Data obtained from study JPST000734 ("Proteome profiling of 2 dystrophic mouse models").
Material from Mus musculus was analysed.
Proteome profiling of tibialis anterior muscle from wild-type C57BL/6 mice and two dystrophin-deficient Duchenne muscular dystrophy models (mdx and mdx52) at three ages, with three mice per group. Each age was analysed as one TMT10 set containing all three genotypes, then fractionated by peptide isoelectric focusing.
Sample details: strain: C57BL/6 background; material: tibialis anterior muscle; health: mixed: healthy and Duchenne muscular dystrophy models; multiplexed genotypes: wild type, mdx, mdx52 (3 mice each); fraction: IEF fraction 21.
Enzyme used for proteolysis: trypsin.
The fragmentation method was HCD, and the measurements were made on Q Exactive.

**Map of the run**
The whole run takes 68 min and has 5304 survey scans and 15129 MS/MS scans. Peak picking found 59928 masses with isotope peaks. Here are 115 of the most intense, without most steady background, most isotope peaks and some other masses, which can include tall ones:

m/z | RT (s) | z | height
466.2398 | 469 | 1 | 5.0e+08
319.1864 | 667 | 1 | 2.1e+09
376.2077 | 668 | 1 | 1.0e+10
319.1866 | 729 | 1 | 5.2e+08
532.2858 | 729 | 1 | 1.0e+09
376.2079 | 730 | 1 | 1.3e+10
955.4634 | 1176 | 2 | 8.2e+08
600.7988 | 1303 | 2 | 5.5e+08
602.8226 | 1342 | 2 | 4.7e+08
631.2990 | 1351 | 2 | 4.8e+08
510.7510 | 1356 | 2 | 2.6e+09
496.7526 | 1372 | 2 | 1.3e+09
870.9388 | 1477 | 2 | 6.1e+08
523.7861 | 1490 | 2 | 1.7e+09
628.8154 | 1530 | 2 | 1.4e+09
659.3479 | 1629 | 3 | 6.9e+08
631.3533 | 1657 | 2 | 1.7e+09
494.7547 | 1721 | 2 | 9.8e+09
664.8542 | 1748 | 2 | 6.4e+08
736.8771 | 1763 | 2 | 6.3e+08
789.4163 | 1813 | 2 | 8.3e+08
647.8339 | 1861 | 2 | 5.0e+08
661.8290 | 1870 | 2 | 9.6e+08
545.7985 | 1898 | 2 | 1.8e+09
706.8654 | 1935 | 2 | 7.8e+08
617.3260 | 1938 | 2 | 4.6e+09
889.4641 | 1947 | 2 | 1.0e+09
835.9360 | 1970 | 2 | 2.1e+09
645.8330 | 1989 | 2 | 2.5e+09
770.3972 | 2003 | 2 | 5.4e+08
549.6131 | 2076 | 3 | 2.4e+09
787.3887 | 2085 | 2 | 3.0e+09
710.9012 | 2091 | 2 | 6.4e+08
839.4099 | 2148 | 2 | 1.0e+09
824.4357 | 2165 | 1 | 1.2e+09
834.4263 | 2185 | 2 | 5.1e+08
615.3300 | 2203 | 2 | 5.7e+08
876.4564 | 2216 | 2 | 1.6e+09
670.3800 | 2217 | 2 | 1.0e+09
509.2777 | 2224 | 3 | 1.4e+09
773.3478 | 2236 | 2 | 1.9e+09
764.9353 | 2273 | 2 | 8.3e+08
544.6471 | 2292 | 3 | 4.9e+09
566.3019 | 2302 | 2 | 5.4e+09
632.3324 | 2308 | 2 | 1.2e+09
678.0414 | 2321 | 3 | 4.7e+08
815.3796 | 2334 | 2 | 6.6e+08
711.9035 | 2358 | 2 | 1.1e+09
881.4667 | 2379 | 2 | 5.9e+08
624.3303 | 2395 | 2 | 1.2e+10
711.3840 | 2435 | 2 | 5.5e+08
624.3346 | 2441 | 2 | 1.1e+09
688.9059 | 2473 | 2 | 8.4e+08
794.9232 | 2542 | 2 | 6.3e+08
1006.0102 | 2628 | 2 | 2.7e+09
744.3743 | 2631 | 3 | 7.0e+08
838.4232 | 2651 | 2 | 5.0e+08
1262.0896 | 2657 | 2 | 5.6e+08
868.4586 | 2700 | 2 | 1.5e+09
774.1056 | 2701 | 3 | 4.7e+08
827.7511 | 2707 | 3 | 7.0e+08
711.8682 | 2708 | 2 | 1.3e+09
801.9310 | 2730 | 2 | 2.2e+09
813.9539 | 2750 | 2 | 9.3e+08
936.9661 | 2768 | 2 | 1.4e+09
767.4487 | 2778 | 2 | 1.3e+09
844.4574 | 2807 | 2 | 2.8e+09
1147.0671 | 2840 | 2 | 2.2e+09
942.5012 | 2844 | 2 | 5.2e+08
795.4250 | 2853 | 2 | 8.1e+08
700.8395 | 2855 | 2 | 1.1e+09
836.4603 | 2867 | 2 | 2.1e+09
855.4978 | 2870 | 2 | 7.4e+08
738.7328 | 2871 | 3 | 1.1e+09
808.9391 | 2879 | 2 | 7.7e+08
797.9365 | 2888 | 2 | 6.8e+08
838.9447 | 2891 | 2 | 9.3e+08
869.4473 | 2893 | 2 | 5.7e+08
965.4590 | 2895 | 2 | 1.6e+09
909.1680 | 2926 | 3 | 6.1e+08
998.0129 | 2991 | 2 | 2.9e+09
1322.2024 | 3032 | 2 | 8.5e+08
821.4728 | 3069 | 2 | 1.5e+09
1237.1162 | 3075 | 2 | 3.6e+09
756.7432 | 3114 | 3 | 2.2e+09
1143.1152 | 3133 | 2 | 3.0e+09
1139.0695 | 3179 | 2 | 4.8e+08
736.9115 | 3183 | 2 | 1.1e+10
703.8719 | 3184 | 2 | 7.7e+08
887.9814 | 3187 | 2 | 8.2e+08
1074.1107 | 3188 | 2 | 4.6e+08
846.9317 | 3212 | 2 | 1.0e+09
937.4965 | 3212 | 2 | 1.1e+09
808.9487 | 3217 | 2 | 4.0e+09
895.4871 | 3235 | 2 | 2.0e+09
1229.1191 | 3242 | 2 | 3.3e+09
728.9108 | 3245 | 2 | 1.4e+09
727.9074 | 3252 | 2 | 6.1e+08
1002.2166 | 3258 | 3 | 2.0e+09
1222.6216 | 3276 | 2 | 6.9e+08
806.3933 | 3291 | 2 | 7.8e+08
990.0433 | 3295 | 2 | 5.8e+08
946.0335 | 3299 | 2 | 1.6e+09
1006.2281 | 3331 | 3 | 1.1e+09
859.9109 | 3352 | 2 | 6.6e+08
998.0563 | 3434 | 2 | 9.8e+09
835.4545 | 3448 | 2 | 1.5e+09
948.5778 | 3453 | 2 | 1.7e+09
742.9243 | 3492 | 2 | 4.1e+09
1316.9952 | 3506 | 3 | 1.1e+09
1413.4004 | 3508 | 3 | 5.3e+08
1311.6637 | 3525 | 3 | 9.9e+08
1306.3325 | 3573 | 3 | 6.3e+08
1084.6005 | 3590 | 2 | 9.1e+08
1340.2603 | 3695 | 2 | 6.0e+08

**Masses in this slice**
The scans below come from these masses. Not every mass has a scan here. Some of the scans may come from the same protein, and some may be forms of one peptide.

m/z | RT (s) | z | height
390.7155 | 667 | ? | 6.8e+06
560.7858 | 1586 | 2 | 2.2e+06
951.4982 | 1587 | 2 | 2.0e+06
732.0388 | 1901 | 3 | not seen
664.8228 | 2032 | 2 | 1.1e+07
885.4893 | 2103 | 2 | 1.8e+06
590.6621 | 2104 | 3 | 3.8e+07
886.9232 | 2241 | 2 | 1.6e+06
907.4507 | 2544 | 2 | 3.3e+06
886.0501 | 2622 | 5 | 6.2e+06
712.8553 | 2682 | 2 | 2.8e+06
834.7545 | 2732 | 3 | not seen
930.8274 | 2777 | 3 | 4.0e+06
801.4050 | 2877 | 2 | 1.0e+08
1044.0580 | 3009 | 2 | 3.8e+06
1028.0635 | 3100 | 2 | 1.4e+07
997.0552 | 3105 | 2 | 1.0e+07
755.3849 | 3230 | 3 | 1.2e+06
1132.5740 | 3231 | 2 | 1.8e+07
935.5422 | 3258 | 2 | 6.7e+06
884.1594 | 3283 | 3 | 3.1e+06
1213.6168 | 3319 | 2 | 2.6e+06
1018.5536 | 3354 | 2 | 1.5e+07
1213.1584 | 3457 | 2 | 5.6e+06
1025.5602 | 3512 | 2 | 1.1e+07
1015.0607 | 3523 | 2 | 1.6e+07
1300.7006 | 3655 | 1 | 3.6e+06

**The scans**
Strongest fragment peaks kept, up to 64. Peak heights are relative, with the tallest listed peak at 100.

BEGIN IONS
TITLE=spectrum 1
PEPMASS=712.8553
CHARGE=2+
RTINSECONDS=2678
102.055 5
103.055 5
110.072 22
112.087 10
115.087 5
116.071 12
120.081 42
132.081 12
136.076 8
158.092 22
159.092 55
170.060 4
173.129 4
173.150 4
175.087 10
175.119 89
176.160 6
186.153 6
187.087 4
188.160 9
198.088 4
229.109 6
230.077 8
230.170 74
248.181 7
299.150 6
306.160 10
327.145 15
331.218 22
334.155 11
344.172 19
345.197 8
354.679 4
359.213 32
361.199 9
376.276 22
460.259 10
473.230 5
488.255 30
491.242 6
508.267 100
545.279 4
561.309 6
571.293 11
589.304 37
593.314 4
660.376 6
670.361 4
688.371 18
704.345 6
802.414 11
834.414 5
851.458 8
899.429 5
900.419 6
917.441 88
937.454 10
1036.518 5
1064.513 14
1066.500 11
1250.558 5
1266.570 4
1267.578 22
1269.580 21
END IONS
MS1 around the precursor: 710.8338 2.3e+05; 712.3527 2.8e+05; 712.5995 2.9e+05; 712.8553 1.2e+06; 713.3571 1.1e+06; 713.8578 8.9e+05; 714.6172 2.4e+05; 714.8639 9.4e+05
Peptide matches: {"[+229.1629]-EETVNDFWR": "almost certain"}
From: Receptor-type tyrosine-protein phosphatase alpha (Ptpra, P18052)
Assigned peaks:
102.055,imm. E
112.087,imm. R-NH3
120.081,imm. F
158.092,y1-NH3
159.092,imm. W
175.119,y1
230.077,internal ND
230.170,whole tag
306.160,internal FW-CO
331.218,a1
334.155,internal FW
344.172,y2-NH3
359.213,b1
361.199,y2
460.259,a2
488.255,b2
491.242,y3-NH3
508.267,y3
561.309,a3
571.293,b3-H2O
589.304,b3
660.376,a4
670.361,b4-H2O
688.371,b4
704.345,precursor-NH3²⁺
802.414,b5
899.429,b6-H2O
900.419,b6-NH3
917.441,b6
937.454,y7
1036.518,a7
1064.513,b7
1066.500,y8

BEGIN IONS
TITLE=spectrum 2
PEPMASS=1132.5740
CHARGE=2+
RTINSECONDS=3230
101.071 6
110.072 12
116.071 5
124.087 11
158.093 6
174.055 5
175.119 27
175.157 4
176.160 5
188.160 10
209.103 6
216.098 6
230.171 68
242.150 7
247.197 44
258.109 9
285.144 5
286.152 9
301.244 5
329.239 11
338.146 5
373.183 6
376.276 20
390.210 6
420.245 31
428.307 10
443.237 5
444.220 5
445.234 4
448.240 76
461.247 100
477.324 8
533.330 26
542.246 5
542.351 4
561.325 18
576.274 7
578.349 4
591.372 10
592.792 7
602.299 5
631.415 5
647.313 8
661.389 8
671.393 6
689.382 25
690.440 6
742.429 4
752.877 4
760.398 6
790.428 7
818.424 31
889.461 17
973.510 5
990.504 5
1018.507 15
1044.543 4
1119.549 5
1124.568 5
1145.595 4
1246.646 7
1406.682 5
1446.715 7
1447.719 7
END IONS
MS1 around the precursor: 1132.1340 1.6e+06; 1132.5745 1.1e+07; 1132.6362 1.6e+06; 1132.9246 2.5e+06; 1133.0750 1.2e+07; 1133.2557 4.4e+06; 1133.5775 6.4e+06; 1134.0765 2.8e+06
Peptide matches: {"[+229.1629]-W[+31.9898]LQEAETTANVLADASQR": "highly likely"}
From: Utrophin (Utrn, E9Q6R7)
Assigned peaks:
101.071,imm. Q
158.093,y1-NH3
175.119,y1
216.098,internal SQ
230.171,whole tag
242.150,internal LQ
258.109,internal QE
286.152,y2-NH3
373.183,y3-NH3
390.210,y3
420.245,a1
443.237,y4-H2O
444.220,y4-NH3
448.240,b1
461.247,y4
533.330,a2
561.325,b2
576.274,y5
647.313,y6
661.389,a3
689.382,b3
760.398,y7
790.428,a4
818.424,b4
889.461,b5
973.510,y9
1018.507,b6
1044.543,y10
1119.549,b7
1145.595,y11
1246.646,y12
1446.715,y14
1447.719,y14 iso1

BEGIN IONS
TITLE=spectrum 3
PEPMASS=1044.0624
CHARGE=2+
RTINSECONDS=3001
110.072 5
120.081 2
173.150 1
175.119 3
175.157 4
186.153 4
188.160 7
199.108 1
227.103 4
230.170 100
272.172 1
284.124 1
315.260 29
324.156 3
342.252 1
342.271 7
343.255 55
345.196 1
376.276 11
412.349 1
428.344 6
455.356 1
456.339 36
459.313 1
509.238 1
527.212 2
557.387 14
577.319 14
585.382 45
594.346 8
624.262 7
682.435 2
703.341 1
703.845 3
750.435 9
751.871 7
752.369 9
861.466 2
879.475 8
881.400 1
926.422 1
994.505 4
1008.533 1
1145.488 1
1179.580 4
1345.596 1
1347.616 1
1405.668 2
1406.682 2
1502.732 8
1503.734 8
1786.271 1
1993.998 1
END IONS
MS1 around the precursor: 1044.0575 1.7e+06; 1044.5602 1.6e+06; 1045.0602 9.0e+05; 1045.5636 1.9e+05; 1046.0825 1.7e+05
Peptide matches: {"[+229.1629]-ILEPPEGQDEGVW[+31.9898]K[+229.1629]": "highly likely"}
From: MOB-like protein phocein (Mob4, Q6PEB6)
Assigned peaks:
199.108,internal EP-CO
227.103,internal EP
230.170,whole tag
284.124,internal PEG
315.260,a1
324.156,internal EPP
343.255,b1
376.276,y1
428.344,a2
456.339,b2
509.238,internal PPEGQ
527.212,internal PEGQD
557.387,a3
577.319,y2-NH3
585.382,b3
594.346,y2
624.262,internal PPEGQD
682.435,b4
703.341,y10²⁺
750.435,y4
751.871,y11²⁺
752.369,y11²⁺ iso1
861.466,y5-H2O
879.475,y5
994.505,y6
1179.580,y8
1405.668,y10
1406.682,y10 iso1
1502.732,y11
1503.734,y11 iso1

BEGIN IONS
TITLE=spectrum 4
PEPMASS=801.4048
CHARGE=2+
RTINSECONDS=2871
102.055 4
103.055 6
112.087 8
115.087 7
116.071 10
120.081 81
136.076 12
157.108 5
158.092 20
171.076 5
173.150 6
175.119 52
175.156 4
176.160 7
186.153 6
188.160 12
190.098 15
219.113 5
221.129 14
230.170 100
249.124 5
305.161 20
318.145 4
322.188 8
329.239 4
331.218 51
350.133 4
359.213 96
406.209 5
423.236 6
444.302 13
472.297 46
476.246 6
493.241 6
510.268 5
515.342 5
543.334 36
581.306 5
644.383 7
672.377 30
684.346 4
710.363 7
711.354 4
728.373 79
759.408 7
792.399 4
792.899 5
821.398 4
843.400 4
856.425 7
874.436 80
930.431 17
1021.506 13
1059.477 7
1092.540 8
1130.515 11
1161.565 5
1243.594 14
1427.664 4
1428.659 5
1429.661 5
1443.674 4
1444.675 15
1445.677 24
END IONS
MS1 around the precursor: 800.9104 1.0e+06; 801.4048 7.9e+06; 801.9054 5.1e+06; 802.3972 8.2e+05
Peptide matches: {"[+229.1629]-ELAESDFASTFR": "almost certain"}
From: COP9 signalosome complex subunit 7a (Cops7a, Q9CZ04)
Assigned peaks:
102.055,imm. E
112.087,imm. R-NH3
120.081,imm. F
157.108,y1-H2O
158.092,y1-NH3
175.119,y1
219.113,internal FA
221.129,internal TF-CO
230.170,whole tag
249.124,internal TF
305.161,y2-NH3
322.188,y2
331.218,a1
350.133,internal SDF
359.213,b1
406.209,y3-NH3
423.236,y3
444.302,a2
472.297,b2
493.241,y4-NH3
510.268,y4
515.342,a3
543.334,b3
581.306,y5
644.383,a4
672.377,b4
710.363,y6-H2O
728.373,y6
759.408,b5
792.399,precursor-H2O²⁺
792.899,precursor-NH3²⁺
843.400,y7
856.425,b6-H2O
874.436,b6
930.431,y8
1021.506,b7
1059.477,y9
1092.540,b8
1130.515,y10
1161.565,b9-H2O
1243.594,y11

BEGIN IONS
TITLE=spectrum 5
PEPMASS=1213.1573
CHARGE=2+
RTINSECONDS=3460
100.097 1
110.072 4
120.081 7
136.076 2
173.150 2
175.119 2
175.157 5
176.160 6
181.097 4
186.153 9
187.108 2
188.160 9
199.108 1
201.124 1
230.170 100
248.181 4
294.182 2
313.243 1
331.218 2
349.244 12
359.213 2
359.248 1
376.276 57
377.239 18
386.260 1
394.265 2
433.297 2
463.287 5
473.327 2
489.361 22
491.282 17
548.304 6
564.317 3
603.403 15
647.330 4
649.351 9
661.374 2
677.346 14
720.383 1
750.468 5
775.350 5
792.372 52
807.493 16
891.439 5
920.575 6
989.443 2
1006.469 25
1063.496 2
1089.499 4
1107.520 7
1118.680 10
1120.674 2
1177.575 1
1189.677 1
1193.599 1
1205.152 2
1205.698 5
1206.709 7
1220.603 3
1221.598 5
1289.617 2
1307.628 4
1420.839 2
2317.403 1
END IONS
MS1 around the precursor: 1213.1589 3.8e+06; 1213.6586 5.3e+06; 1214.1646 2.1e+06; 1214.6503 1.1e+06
Peptide matches: {"[+229.1629]-FNGEDVDTISPTLGFNIK[+229.1629]": "almost certain"}
From: ADP-ribosylation factor-like protein 2 (Arl2, Q9D0J4)
Assigned peaks:
120.081,imm. F
181.097,internal PT-H2O
199.108,internal PT
201.124,internal IS
230.170,whole tag
349.244,a1
359.248,y1-NH3
376.276,y1
377.239,b1
463.287,a2
489.361,y2
491.282,b2
548.304,b3
603.403,y3
649.351,a4
677.346,b4
750.468,y4
775.350,b5-NH3
792.372,b5
807.493,y5
891.439,b6
920.575,y6
989.443,b7-NH3
1006.469,b7
1089.499,b8-H2O
1107.520,b8
1118.680,y8
1220.603,b9
1289.617,b10-H2O
1307.628,b10

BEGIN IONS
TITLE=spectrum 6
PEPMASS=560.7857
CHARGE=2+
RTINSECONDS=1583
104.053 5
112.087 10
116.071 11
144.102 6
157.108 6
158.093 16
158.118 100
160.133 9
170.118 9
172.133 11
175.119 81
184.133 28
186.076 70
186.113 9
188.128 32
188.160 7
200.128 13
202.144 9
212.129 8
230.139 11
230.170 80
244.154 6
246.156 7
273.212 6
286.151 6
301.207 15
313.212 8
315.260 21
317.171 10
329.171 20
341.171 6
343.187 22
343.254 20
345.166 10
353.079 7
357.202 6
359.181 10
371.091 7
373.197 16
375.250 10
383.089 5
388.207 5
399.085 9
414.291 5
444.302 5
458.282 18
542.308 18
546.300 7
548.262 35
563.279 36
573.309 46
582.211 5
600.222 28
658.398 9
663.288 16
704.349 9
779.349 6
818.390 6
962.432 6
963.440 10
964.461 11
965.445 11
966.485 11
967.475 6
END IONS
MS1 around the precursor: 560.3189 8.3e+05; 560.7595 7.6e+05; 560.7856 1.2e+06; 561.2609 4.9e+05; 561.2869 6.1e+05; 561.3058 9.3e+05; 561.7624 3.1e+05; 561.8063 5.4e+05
Peptide matches: {"[+229.1629]-LDDMNQR": "almost certain"}
From: Utrophin (Utrn, E9Q6R7)
Assigned peaks:
104.053,imm. M
112.087,imm. R-NH3
157.108,y1-H2O
158.093,y1-NH3
175.119,y1
230.170,whole tag
286.151,y2-NH3
315.260,a1
343.254,b1
458.282,b2
548.262,y4
573.309,b3
663.288,y5
704.349,b4
818.390,b5

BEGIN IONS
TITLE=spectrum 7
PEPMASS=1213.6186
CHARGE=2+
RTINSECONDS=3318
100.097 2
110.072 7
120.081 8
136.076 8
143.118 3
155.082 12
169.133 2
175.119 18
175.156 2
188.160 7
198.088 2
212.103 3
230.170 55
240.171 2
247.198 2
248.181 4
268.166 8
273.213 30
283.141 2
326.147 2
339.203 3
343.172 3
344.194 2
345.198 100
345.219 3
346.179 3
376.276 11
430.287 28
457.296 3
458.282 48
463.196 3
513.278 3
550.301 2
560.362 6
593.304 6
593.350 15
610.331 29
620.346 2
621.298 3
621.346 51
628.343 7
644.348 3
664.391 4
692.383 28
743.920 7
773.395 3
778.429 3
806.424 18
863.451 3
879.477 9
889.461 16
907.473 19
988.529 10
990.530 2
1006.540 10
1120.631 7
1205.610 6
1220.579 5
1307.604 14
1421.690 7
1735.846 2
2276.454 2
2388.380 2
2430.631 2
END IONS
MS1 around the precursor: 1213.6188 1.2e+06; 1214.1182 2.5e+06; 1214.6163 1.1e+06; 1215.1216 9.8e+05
Peptide matches: {"[+229.1629]-DLYANTVLSGGTTMYPGIAD[-18.0106]R": "about even", "[+229.1629]-DLYANTVLSGGTTMYPGLAD[-18.0106]R": "about even"}
These differ only by I and L, which have the same mass.
From: Actin, cytoplasmic 2 (Actg1, P63260) (or a close relative)
Assigned peaks (first sequence):
136.076,imm. Y
155.082,internal PG
175.119,y1
230.170,whole tag
268.166,internal PGI
326.147,y3-NH3
339.203,internal PGIA
343.172,y3
345.198,b1
430.287,a2
458.282,b2
513.278,y5
593.304,y6-NH3
593.350,a3
610.331,y6
621.346,b3
664.391,a4
692.383,b4
773.395,y7
778.429,a5
806.424,b5
879.477,a6
889.461,b6-H2O
907.473,b6
988.529,b7-H2O
1006.540,b7
1220.579,y12
1307.604,y13

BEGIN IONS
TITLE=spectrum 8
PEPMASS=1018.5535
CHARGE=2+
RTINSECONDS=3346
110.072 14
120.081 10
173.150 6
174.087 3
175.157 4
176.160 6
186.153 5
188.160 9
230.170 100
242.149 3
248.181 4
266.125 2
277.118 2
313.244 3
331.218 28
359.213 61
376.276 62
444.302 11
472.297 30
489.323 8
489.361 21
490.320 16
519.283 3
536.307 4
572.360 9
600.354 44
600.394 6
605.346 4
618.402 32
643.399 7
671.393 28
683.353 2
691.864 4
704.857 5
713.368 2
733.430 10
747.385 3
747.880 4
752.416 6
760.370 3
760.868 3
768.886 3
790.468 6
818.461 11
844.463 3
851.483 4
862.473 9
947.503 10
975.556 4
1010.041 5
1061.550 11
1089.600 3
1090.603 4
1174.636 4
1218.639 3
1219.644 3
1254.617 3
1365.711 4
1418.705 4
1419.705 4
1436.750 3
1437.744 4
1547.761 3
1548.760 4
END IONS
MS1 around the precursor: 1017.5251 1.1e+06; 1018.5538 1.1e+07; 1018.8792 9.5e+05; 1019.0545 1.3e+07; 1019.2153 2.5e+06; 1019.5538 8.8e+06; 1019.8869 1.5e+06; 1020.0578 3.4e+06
Peptide matches: {"[+229.1629]-ELQAFENIEDEIK[+229.1629]": "almost certain"}
From: Calsequestrin-1 (Casq1, O09165)
Assigned peaks:
120.081,imm. F
230.170,whole tag
242.149,internal LQ
277.118,internal FE
331.218,a1
359.213,b1
376.276,y1
444.302,a2
472.297,b2
489.361,y2
572.360,a3
600.354,b3
600.394,y3-H2O
618.402,y3
643.399,a4
671.393,b4
683.353,y9²⁺
733.430,y4
790.468,a5
818.461,b5
844.463,y5-H2O
862.473,y5
947.503,b6
975.556,y6
1010.041,precursor-NH3²⁺
1061.550,b7
1089.600,y7
1090.603,y7 iso1
1174.636,b8
1218.639,y8
1219.644,y8 iso1
1365.711,y9
1418.705,b10
1419.705,b10 iso1
1436.750,y10
1437.744,y10 iso1

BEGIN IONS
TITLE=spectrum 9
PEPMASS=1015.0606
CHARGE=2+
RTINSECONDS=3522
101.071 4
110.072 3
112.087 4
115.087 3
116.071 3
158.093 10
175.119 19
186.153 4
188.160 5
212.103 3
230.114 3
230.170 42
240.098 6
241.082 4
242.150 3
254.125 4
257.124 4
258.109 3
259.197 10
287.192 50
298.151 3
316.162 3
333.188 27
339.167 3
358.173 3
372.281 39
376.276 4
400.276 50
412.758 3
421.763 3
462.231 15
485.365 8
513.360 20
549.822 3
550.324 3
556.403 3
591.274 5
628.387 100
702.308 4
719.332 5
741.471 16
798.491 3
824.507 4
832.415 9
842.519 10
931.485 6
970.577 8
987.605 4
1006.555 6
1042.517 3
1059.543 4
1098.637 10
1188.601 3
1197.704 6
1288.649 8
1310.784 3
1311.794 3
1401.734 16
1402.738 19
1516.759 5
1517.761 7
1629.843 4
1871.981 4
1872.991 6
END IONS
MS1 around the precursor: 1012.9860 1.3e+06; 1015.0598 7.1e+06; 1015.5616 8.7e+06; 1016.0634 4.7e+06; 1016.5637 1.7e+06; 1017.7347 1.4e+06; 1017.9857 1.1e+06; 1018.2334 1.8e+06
Peptide matches: {"[+229.1629]-GLLDLTQQVLQEEGTR": "almost certain"}
From: Mitochondrial thiamine pyrophosphate carrier (Slc25a19, Q9DAM5)
Assigned peaks:
101.071,imm. Q
112.087,imm. R-NH3
158.093,y1-NH3
175.119,y1
212.103,internal TQ-H2O
230.114,internal TQ
230.170,whole tag
240.098,internal QE-H2O
242.150,internal LQ
257.124,internal QQ
258.109,internal QE
259.197,a1
287.192,b1
316.162,y3-NH3
333.188,y3
358.173,internal TQQ
372.281,a2
400.276,b2
462.231,y4
485.365,a3
513.360,b3
591.274,y5
628.387,b4
702.308,y6-NH3
719.332,y6
741.471,b5
824.507,b6-H2O
832.415,y7
842.519,b6
931.485,y8
970.577,b7
1006.555,precursor-NH3²⁺
1042.517,y9-NH3
1059.543,y9
1098.637,b8
1197.704,b9
1288.649,y11
1310.784,b10
1311.794,b10 iso1
1401.734,y12
1402.738,y12 iso1
1516.759,y13
1517.761,y13 iso1
1629.843,y14

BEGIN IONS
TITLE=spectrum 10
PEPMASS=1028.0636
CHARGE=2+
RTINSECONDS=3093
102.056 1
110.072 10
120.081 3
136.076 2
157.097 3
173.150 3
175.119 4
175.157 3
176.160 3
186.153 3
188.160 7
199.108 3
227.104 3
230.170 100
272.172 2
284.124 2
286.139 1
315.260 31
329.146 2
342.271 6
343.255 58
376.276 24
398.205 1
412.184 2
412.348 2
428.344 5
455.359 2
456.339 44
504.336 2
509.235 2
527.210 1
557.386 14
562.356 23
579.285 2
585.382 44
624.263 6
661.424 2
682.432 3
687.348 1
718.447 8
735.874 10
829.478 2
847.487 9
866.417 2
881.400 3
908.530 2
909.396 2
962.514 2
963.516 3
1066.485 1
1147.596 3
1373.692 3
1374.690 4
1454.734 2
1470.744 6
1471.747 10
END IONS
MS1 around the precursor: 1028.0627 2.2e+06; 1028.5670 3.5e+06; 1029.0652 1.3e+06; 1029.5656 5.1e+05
Against scan 3, this peptide measures about 32.00 Da lighter. The peaks in common include that scan's b1, b2, b3, b4 and y1. Moved by the same mass: scan 3's y2 to 562.356, y4 to 718.447, y5 to 847.487, y6 to 962.514, y8 to 1147.596.
Peptide matches: {"[+229.1629]-ILEPPEGQDEGVWK[+229.1629]": "almost certain"}
From: MOB-like protein phocein (Mob4, Q6PEB6)
Assigned peaks:
102.056,imm. E
157.097,internal GV
199.108,internal EP-CO
227.104,internal EP
230.170,whole tag
284.124,internal PEG
286.139,internal EGV
315.260,a1
343.255,b1
376.276,y1
412.184,internal PEGQ
428.344,a2
456.339,b2
509.235,internal PPEGQ
527.210,internal PEGQD
557.386,a3
562.356,y2
585.382,b3
624.263,internal PPEGQD
661.424,y3
682.432,b4
687.348,y10²⁺
718.447,y4
735.874,y11²⁺
829.478,y5-H2O
847.487,y5
908.530,b6
962.514,y6
963.516,y6 iso1
1147.596,y8
1373.692,y10
1374.690,y10 iso1
1470.744,y11
1471.747,y11 iso1

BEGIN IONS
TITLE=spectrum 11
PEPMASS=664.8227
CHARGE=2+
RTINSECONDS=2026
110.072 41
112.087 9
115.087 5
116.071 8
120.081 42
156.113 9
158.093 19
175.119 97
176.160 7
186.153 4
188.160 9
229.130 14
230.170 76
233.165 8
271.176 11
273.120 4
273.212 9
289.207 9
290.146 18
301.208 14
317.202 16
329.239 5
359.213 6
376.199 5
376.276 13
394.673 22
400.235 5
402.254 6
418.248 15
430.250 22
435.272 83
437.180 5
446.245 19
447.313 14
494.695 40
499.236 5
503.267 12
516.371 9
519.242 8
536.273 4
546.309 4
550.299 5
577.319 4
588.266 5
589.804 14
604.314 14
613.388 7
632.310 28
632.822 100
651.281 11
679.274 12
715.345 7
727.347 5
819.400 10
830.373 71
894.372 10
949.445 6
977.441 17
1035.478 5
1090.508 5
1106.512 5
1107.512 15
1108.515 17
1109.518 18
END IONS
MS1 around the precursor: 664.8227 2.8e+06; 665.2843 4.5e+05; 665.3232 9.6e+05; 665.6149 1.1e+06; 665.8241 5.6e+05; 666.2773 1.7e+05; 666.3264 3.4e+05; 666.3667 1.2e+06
Peptide matches: {"[+229.1629]-SEGEM[+15.9949]DFLR": "almost certain"}
From: Eukaryotic translation initiation factor 3 subunit L (Eif3l, Q8QZY1)
Assigned peaks:
112.087,imm. R-NH3
120.081,imm. F
158.093,y1-NH3
175.119,y1
230.170,whole tag
271.176,y2-NH3
289.207,a1
317.202,b1
418.248,a2
435.272,y3
446.245,b2
503.267,b3
550.299,y4
604.314,a4
632.310,b4
632.822,precursor-CH4SO²⁺
715.345,b5-CH4SO
819.400,y7-CH4SO
830.373,b6-CH4SO
894.372,b6
977.441,b7-CH4SO

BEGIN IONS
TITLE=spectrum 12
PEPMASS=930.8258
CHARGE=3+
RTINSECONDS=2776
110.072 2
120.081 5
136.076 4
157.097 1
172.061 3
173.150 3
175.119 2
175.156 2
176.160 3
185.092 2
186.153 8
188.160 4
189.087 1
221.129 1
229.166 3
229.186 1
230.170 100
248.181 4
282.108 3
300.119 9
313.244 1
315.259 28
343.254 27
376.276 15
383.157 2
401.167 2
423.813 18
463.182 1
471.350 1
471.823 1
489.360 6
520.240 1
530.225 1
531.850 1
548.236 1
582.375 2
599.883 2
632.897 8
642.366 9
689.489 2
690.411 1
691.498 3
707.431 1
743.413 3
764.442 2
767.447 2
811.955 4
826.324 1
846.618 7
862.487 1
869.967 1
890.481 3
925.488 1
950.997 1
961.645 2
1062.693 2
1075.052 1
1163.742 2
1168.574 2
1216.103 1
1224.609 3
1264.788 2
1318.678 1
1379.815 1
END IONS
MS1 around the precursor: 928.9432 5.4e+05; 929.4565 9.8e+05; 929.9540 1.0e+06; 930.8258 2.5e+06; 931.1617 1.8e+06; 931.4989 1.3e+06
Peptide matches: {"[+229.1629]-IPSDTFYDNEDTTTDK[+229.1629]LK[+229.1629]": "almost certain"}
From: Dystroglycan 1 (Dag1, Q62165)
Assigned peaks:
120.081,imm. F
136.076,imm. Y
157.097,internal PS-CO
185.092,internal PS
230.170,whole tag
282.108,internal PSD-H2O
300.119,internal PSD
315.259,a1
343.254,b1
376.276,y1
401.167,internal PSDT
423.813,y3²⁺
471.350,y2-H2O
489.360,y2
531.850,y5²⁺
548.236,internal PSDTF
582.375,y6²⁺
632.897,y7²⁺
642.366,b4
690.411,y8²⁺
743.413,b5
811.955,y10²⁺
846.618,y3
862.487,a6
890.481,b6
950.997,y12²⁺
961.645,y4
1062.693,y5
1075.052,y14²⁺
1163.742,y6
1168.574,b8
1216.103,y17-NH3²⁺
1224.609,y17²⁺
1264.788,y7
1379.815,y8

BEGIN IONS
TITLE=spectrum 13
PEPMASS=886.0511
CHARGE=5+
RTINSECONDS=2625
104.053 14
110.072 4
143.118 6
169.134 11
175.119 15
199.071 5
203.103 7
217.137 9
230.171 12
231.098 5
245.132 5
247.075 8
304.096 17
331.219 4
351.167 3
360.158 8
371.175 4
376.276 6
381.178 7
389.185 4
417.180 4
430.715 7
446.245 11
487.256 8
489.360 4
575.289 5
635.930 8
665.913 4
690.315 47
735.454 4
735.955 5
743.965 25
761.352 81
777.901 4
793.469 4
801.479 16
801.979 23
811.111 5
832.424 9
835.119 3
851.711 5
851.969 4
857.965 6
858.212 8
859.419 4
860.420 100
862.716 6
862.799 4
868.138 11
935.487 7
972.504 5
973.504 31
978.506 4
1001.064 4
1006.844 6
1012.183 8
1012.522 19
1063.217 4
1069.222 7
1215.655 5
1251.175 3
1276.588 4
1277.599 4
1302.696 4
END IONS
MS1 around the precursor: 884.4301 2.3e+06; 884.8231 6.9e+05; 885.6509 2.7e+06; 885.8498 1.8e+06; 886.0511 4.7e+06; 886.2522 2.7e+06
Peptide matches: {"[+229.1629]-TDEDAVLMDGLTESDTASVNENGLDDSEK[+229.1629]K[+229.1629]PQRR at M+3": "almost certain"}
From: RNA-binding protein FXR1 (Fxr1, Q61584)
Assigned peaks:
104.053,imm. M
175.119,y1
203.103,internal TE-CO
217.137,internal LM-CO
230.171,whole tag
231.098,internal TE
245.132,internal LM
247.075,internal MD
304.096,internal MDG
331.219,b1
360.158,internal LMD
417.180,internal LMDG
446.245,b2
575.289,b3
635.930,y6²⁺
690.315,b4
735.454,y8-NH3²⁺
735.955,y8-NH3²⁺ iso1
743.965,y8²⁺
761.352,b5
801.479,y9²⁺
801.979,y9²⁺ iso1
832.424,a6
860.420,b6
868.138,y19³⁺
935.487,y21³⁺
973.504,b7
978.506,y22³⁺
1001.064,y13²⁺
1012.183,y23³⁺
1012.522,y23³⁺ iso1
1215.655,y17²⁺
1251.175,y18²⁺
1276.588,b10
1277.599,b10 iso1

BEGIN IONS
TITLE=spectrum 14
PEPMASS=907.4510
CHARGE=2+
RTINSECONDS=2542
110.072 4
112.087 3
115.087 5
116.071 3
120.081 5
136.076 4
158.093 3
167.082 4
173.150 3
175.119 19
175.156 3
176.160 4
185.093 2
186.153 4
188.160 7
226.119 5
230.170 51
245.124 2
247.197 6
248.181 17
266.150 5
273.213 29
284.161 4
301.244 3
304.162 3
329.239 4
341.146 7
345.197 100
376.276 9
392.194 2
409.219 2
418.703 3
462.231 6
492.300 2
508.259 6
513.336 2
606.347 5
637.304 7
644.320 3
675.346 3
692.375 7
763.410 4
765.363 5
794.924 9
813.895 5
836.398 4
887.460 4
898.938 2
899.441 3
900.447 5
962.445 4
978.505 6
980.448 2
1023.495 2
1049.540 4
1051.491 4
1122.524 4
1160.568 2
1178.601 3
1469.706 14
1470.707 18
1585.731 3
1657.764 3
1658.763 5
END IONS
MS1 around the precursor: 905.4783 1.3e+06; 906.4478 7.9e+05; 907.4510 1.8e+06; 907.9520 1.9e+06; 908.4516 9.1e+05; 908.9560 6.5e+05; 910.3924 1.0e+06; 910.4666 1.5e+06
Peptide matches: {"[+229.1629]-DYEQAGSAAPSVFSR": "almost certain"}
From: Musculoskeletal embryonic nuclear protein 1 (Mustn1, Q99JI1)
Assigned peaks:
112.087,imm. R-NH3
120.081,imm. F
136.076,imm. Y
158.093,y1-NH3
167.082,internal PS-H2O
175.119,y1
185.093,internal PS
230.170,whole tag
245.124,y2-NH3
266.150,internal PSV-H2O
284.161,internal PSV
345.197,b1
392.194,y3-NH3
409.219,y3
508.259,b2
637.304,b3
675.346,y6-NH3
692.375,y6
763.410,y7
765.363,b4
836.398,b5
898.938,precursor-NH3²⁺
899.441,precursor-NH3²⁺ iso1
962.445,b7-H2O
978.505,y10
980.448,b7
1023.495,a8
1049.540,y11
1051.491,b8
1122.524,b9
1160.568,y12-NH3
1469.706,y14
1470.707,y14 iso1

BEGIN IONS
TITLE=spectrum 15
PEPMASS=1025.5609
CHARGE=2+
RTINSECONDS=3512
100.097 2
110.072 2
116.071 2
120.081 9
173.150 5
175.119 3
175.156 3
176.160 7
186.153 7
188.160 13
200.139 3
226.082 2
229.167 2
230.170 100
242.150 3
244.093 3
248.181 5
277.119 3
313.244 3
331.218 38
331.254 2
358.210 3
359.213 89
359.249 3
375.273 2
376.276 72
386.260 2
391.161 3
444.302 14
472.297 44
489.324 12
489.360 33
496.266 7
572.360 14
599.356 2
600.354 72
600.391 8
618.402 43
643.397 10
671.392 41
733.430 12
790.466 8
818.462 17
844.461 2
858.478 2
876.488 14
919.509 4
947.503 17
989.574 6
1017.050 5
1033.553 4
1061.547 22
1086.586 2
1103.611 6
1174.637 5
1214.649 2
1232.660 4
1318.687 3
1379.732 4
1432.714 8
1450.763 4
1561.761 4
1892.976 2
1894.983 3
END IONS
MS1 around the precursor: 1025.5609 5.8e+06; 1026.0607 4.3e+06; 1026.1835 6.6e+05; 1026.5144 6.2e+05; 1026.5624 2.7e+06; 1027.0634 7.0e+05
Against scan 8, this peptide measures about 14.01 Da heavier. Recurring here: scan 8's b5, b6, b7, b8, y1, y2, y3 and y4. Moved by the same mass: that scan's b10 to 1432.714, y5 to 876.488, y6 to 989.574, y7 to 1103.611, y8 to 1232.660.
Peptide matches: {"[+229.1629]-ELQAFENIE[+14.0157]DEIK[+229.1629]": "highly likely"}
From: Calsequestrin-1 (Casq1, O09165)
Assigned peaks:
120.081,imm. F
226.082,internal EN-H2O
230.170,whole tag
242.150,internal LQ
244.093,internal EN
277.119,internal FE
331.218,a1
359.213,b1
359.249,y1-NH3
376.276,y1
391.161,internal FEN
444.302,a2
472.297,b2
489.360,y2
572.360,a3
600.354,b3
600.391,y3-H2O
618.402,y3
643.397,a4
671.392,b4
733.430,y4
790.466,a5
818.462,b5
858.478,y5-H2O
876.488,y5
919.509,a6
947.503,b6
989.574,y6
1017.050,precursor-NH3²⁺
1033.553,a7
1061.547,b7
1086.586,y7-NH3
1103.611,y7
1174.637,b8
1214.649,y8-H2O
1232.660,y8
1379.732,y9
1432.714,b10
1450.763,y10
1561.761,b11

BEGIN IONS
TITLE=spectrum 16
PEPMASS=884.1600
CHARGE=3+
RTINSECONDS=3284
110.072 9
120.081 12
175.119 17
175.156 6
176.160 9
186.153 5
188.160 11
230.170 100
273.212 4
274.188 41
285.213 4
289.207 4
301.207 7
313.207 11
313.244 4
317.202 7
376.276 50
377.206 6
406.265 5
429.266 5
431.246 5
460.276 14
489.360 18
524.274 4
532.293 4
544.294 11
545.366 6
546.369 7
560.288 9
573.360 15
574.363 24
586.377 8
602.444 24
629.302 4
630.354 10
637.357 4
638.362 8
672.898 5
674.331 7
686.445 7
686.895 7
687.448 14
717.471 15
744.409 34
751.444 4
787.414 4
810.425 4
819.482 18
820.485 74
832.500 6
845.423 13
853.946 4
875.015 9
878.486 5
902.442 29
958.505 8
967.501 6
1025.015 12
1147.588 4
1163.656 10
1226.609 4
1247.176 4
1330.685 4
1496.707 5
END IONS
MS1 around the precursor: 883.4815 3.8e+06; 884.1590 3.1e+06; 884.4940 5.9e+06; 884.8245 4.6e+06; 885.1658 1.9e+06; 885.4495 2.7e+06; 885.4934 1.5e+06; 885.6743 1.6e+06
Peptide matches: {"[+229.1629]-SNENLDK[+229.1629]IDMSLDDIIK[+229.1629]": "almost certain"}
From: UAP56-interacting factor (Fyttd1, Q91Z49)
Assigned peaks:
230.170,whole tag
289.207,a1
317.202,b1
376.276,y1
431.246,b2
489.360,y2
532.293,a3
560.288,b3
586.377,internal LDK[+229.1629]
602.444,y3
630.354,b7²⁺
674.331,b4
686.895,b8²⁺
717.471,y4
744.409,b9²⁺
787.414,b5
832.500,y5
875.015,y11²⁺
878.486,precursor-NH3³⁺
902.442,b6
967.501,b13²⁺
1025.015,b14²⁺
1163.656,y8

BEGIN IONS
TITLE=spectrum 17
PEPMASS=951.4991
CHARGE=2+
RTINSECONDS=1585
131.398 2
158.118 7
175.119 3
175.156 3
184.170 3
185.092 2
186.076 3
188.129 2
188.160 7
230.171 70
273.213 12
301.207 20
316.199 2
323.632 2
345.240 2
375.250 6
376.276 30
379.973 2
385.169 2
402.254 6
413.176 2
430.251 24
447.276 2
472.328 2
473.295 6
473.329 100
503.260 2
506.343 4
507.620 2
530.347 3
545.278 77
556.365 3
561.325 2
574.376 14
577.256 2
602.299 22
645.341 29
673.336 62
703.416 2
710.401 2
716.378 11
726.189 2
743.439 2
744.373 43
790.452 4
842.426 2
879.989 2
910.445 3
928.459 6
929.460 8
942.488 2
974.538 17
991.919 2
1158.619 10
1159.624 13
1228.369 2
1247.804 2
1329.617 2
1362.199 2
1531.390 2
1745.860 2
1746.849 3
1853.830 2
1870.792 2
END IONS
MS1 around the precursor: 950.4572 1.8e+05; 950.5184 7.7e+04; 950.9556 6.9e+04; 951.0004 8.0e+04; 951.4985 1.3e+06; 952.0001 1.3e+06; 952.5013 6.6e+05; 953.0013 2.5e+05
Peptide matches: {"[+229.1629]-AEDGAAPSPSSETPK[+229.1629]": "almost certain"}
From: Myristoylated alanine-rich C-kinase substrate (Marcks, P26645)
Assigned peaks:
185.092,internal PS
230.171,whole tag
273.213,a1
301.207,b1
376.276,y1
402.254,a2
430.251,b2
473.329,y2
545.278,b3
556.365,y3-H2O
574.376,y3
602.299,b4
645.341,a5
673.336,b5
703.416,y4
716.378,a6
744.373,b6
790.452,y5
910.445,b8-H2O
928.459,b8
942.488,precursor-H2O²⁺
974.538,y7
1158.619,y9
1159.624,y9 iso1

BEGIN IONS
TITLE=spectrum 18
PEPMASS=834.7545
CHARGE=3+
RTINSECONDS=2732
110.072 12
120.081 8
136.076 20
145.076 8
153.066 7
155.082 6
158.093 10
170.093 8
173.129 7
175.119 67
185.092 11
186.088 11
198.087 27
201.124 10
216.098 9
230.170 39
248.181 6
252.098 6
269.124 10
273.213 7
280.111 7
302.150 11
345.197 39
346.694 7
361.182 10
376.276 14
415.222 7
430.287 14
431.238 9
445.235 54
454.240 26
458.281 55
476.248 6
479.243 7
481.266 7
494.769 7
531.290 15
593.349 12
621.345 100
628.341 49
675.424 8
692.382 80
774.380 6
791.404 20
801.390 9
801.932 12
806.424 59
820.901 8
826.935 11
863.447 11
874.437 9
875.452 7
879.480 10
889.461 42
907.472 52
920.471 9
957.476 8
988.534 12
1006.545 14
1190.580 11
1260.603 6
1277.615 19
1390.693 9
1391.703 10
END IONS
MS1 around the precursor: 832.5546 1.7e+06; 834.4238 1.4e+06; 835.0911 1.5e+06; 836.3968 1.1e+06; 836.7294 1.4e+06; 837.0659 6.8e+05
Peptide matches: {"[+229.1629]-DLYANTVLSGGTTMYPDIADR": "highly likely"}
From: a variant or close relative of Actin, cytoplasmic 2 (Actg1, P63260)
Assigned peaks:
136.076,imm. Y
158.093,y1-NH3
173.129,internal TV-CO
175.119,y1
186.088,internal AN
198.087,internal NT-H2O
201.124,internal TV
216.098,internal NT
230.170,whole tag
345.197,b1
361.182,y3
430.287,a2
458.281,b2
593.349,a3
621.345,b3
692.382,b4
806.424,b5
879.480,a6
889.461,b6-H2O
907.472,b6
988.534,b7-H2O
1006.545,b7

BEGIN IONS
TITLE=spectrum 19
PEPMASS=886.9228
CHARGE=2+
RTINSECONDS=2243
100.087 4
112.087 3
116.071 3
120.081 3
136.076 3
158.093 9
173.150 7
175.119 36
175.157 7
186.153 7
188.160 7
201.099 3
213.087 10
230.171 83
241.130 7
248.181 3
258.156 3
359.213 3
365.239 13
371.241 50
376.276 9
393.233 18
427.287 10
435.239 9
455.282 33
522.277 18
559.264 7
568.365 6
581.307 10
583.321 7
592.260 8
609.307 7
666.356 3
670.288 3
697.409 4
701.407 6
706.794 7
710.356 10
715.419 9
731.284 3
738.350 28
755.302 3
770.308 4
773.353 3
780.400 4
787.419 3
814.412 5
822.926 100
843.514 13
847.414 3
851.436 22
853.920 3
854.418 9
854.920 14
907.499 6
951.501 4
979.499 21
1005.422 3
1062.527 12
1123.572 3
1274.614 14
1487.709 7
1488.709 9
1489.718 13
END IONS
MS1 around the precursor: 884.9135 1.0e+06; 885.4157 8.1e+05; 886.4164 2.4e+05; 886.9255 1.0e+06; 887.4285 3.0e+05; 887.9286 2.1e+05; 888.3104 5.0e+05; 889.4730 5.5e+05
Peptide matches: {"[+229.1629]-YESELQM[+15.9949]PDIM[+15.9949]R": "almost certain"}
From: N-alpha-acetyltransferase 30 (Naa30, Q8CES0)
Assigned peaks:
112.087,imm. R-NH3
136.076,imm. Y
158.093,y1-NH3
175.119,y1
230.171,whole tag
258.156,y2-CH4SO
365.239,a1
371.241,y3-CH4SO
393.233,b1
435.239,y3
522.277,b2
583.321,y5-CH4SO
609.307,b3
710.356,a4
738.350,b4
851.436,b5
854.920,precursor-CH4SO²⁺
951.501,a6
979.499,b6
1062.527,b7-CH4SO
1274.614,b9-CH4SO

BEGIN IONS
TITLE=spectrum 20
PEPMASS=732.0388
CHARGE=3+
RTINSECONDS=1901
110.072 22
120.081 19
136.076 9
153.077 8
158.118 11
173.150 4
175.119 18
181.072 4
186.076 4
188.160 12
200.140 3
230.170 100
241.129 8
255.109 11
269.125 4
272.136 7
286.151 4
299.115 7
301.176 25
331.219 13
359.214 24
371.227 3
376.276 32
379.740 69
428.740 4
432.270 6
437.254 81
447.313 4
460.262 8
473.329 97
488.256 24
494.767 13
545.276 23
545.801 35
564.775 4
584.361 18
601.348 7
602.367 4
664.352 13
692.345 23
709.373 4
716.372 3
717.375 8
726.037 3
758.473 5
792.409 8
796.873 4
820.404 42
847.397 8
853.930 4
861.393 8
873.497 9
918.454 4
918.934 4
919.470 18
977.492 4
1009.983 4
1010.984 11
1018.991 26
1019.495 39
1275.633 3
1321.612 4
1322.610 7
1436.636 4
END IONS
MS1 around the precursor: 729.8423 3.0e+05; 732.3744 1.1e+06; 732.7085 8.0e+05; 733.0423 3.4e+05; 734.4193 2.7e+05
Peptide matches: {"[+229.1629]-EEGFQVGTEDDREPK[+229.1629]": "almost certain"}
From: Oxidoreductase-like domain-containing protein 1 (Oxld1, Q9CR10)
Assigned peaks:
120.081,imm. F
230.170,whole tag
272.136,internal DR
286.151,internal RE
331.219,a1
359.214,b1
371.227,y4-NH3²⁺
376.276,y1
379.740,y4²⁺
428.740,y5-NH3²⁺
437.254,y5²⁺
460.262,a2
473.329,y2
488.256,b2
494.767,y6²⁺
545.276,b3
584.361,y3-H2O
602.367,y3
664.352,a4
692.345,b4
726.037,precursor-H2O³⁺
758.473,y4
792.409,a5
796.873,b12²⁺
820.404,b5
853.930,y13²⁺
861.393,b13²⁺
873.497,y5
918.454,y14²⁺
919.470,b6
1275.633,y9
1321.612,b10
1436.636,b11

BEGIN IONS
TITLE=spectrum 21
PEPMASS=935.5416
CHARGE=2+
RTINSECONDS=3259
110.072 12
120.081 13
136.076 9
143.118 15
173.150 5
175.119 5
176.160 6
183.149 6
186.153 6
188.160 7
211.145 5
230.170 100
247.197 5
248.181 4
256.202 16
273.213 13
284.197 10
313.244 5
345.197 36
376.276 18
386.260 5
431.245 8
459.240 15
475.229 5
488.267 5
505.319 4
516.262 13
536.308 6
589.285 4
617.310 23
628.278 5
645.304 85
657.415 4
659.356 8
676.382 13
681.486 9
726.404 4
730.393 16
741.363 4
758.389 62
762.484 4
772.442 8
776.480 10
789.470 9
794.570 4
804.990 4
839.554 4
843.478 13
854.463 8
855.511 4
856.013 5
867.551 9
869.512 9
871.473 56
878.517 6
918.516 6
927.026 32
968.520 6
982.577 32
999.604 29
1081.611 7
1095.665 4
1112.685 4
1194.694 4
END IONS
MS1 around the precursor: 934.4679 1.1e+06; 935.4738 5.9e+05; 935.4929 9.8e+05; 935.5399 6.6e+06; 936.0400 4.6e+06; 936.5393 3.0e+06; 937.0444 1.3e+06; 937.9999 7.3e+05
Peptide matches: {"[+229.1629]-DNGELLPILK[+229.1629]GEN": "almost certain"}
From: Glutaredoxin-3 (Glrx3, Q9CQM9)
Assigned peaks:
183.149,internal LP-CO
211.145,internal LP
230.170,whole tag
345.197,b1
431.245,a2
459.240,b2
488.267,a3
516.262,b3
617.310,a4
628.278,b4-NH3
645.304,b4
657.415,internal LK[+229.1629]GE
659.356,y4-NH3
676.382,y4
681.486,internal PILK[+229.1629]
730.393,a5
741.363,b5-NH3
758.389,b5
772.442,y5-NH3
776.480,b10²⁺
789.470,y5
804.990,b11²⁺
843.478,a6
867.551,internal PILK[+229.1629]GE
869.512,b12²⁺
871.473,b6
927.026,precursor-NH3²⁺
968.520,b7
982.577,y7-NH3
999.604,y7
1081.611,b8
1095.665,y8-NH3
1112.685,y8
1194.694,b9

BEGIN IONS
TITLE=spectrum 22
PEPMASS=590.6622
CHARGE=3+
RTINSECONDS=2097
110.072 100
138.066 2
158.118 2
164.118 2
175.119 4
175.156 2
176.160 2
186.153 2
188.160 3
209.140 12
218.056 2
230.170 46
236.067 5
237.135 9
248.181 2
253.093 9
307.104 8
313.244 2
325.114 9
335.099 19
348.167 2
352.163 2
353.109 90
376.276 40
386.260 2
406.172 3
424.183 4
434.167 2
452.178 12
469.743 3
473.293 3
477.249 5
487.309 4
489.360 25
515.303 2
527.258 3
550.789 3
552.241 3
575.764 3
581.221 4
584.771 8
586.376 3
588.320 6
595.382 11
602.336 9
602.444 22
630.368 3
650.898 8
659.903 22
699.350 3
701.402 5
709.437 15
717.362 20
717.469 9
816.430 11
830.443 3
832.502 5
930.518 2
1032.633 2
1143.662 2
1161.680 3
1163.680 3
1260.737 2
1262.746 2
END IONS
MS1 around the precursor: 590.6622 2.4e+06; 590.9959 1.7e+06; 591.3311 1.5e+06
Peptide matches: {"[+229.1629]-DHVEK[+100.0160]DDIIK[+229.1629]": "highly likely"}
From: Kelch-like protein 41 (Klhl41, A2AUC9)
Assigned peaks:
110.072,imm. H
230.170,whole tag
376.276,y1
469.743,b5²⁺
489.360,y2
527.258,b6²⁺
575.764,b7-H2O²⁺
584.771,b7²⁺
602.444,y3
717.469,y4
832.502,y5

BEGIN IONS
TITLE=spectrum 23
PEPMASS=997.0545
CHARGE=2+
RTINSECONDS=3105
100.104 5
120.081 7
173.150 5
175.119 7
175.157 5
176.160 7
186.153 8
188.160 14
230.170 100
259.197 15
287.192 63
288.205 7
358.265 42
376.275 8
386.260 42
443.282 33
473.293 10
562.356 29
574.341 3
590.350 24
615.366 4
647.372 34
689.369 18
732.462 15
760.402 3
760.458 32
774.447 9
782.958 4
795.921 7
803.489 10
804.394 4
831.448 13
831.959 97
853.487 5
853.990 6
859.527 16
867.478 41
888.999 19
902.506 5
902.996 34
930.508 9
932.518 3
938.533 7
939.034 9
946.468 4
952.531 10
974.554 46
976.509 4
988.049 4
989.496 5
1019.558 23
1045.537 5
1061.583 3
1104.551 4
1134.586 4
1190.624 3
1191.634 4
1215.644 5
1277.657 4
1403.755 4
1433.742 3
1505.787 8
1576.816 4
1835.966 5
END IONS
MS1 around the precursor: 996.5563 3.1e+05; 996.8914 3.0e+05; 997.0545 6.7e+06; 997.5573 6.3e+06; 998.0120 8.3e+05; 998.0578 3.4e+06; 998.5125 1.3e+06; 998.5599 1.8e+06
Peptide matches: {"[+229.1629]-GVGFGLVDSEK[+229.1629]DAAVA": "almost certain"}
From: Calsequestrin-1 (Casq1, O09165)
Assigned peaks:
120.081,imm. F
230.170,whole tag
259.197,a1
287.192,b1
358.265,a2
386.260,b2
443.282,b3
473.293,internal K[+229.1629]D
562.356,a4
574.341,internal SEK[+229.1629]
590.350,b4
615.366,internal K[+229.1629]DAA
647.372,b5
689.369,internal DSEK[+229.1629]
732.462,a6
760.458,b6
774.447,b11²⁺
795.921,y14-NH3²⁺
803.489,y6
831.959,b12²⁺
859.527,b7
867.478,b13²⁺
902.996,b14²⁺
932.518,y7
952.531,b15²⁺
974.554,b8
988.049,precursor-H2O²⁺
1019.558,y8
1061.583,b9
1134.586,y9
1190.624,b10
1191.634,b10 iso1
1215.644,y10-H2O
1403.755,y12

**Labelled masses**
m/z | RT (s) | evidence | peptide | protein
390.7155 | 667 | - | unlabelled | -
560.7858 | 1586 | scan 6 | [+229.1629]-LDDMNQR | Utrn
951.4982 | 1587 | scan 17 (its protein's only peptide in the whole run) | [+229.1629]-AEDGAAPSPSSETPK[+229.1629] | Marcks (rests on one peptide)
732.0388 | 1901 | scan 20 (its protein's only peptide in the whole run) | [+229.1629]-EEGFQVGTEDDREPK[+229.1629] | Oxld1 (rests on one peptide)
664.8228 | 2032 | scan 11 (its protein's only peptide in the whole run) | [+229.1629]-SEGEM[+15.9949]DFLR | Eif3l (rests on one peptide)
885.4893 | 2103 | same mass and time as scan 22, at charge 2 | [+229.1629]-DHVEK[+100.0160]DDIIK[+229.1629] | Klhl41
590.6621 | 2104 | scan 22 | [+229.1629]-DHVEK[+100.0160]DDIIK[+229.1629] | Klhl41
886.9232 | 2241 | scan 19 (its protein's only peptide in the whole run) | [+229.1629]-YESELQM[+15.9949]PDIM[+15.9949]R | Naa30 (rests on one peptide)
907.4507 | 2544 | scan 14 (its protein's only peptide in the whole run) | [+229.1629]-DYEQAGSAAPSVFSR | Mustn1 (rests on one peptide)
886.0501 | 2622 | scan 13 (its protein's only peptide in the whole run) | [+229.1629]-TDEDAVLMDGLTESDTASVNENGLDDSEK[+229.1629]K[+229.1629]PQRR at M+3 | Fxr1 (rests on one peptide)
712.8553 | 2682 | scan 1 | [+229.1629]-EETVNDFWR | Ptpra
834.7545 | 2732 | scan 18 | [+229.1629]-DLYANTVLSGGTTMYPDIADR | a variant or close relative of Actg1
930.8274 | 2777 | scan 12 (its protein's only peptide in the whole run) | [+229.1629]-IPSDTFYDNEDTTTDK[+229.1629]LK[+229.1629] | Dag1 (rests on one peptide)
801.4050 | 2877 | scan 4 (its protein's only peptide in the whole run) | [+229.1629]-ELAESDFASTFR | Cops7a (rests on one peptide)
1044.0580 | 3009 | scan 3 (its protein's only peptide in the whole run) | [+229.1629]-ILEPPEGQDEGVW[+31.9898]K[+229.1629] | Mob4 (rests on one peptide)
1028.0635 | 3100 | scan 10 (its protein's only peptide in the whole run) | [+229.1629]-ILEPPEGQDEGVWK[+229.1629] | Mob4 (rests on one peptide)
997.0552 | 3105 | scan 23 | [+229.1629]-GVGFGLVDSEK[+229.1629]DAAVA | Casq1
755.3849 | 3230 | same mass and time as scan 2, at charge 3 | [+229.1629]-W[+31.9898]LQEAETTANVLADASQR | Utrn
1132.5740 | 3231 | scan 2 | [+229.1629]-W[+31.9898]LQEAETTANVLADASQR | Utrn
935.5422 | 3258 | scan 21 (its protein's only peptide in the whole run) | [+229.1629]-DNGELLPILK[+229.1629]GEN | Glrx3 (rests on one peptide)
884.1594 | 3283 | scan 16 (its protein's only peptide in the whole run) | [+229.1629]-SNENLDK[+229.1629]IDMSLDDIIK[+229.1629] | Fyttd1 (rests on one peptide)
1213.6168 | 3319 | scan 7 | [+229.1629]-DLYANTVLSGGTTMYPGIAD[-18.0106]R (I or L uncertain) | Actg1 (or a close relative)
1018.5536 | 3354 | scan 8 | [+229.1629]-ELQAFENIEDEIK[+229.1629] | Casq1
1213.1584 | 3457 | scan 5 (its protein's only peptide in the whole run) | [+229.1629]-FNGEDVDTISPTLGFNIK[+229.1629] | Arl2 (rests on one peptide)
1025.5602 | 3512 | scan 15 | [+229.1629]-ELQAFENIE[+14.0157]DEIK[+229.1629] | Casq1
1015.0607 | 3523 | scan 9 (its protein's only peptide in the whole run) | [+229.1629]-GLLDLTQQVLQEEGTR | Slc25a19 (rests on one peptide)
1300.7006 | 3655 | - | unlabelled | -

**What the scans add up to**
- Scans 2 and 6: 2 peptides of Utrophin (Utrn, E9Q6R7). These scans cover residues 2456-2473 and 2531-2537 of its 3430 residues.
- Scans 7 and 18: 2 peptides of Actin, cytoplasmic 2 (Actg1, P63260) or of its close relatives.
- Scans 8, 15 and 23: 2 peptides of Calsequestrin-1 (Casq1, O09165). These scans cover residues 103-118 and 169-181 of its 405 residues.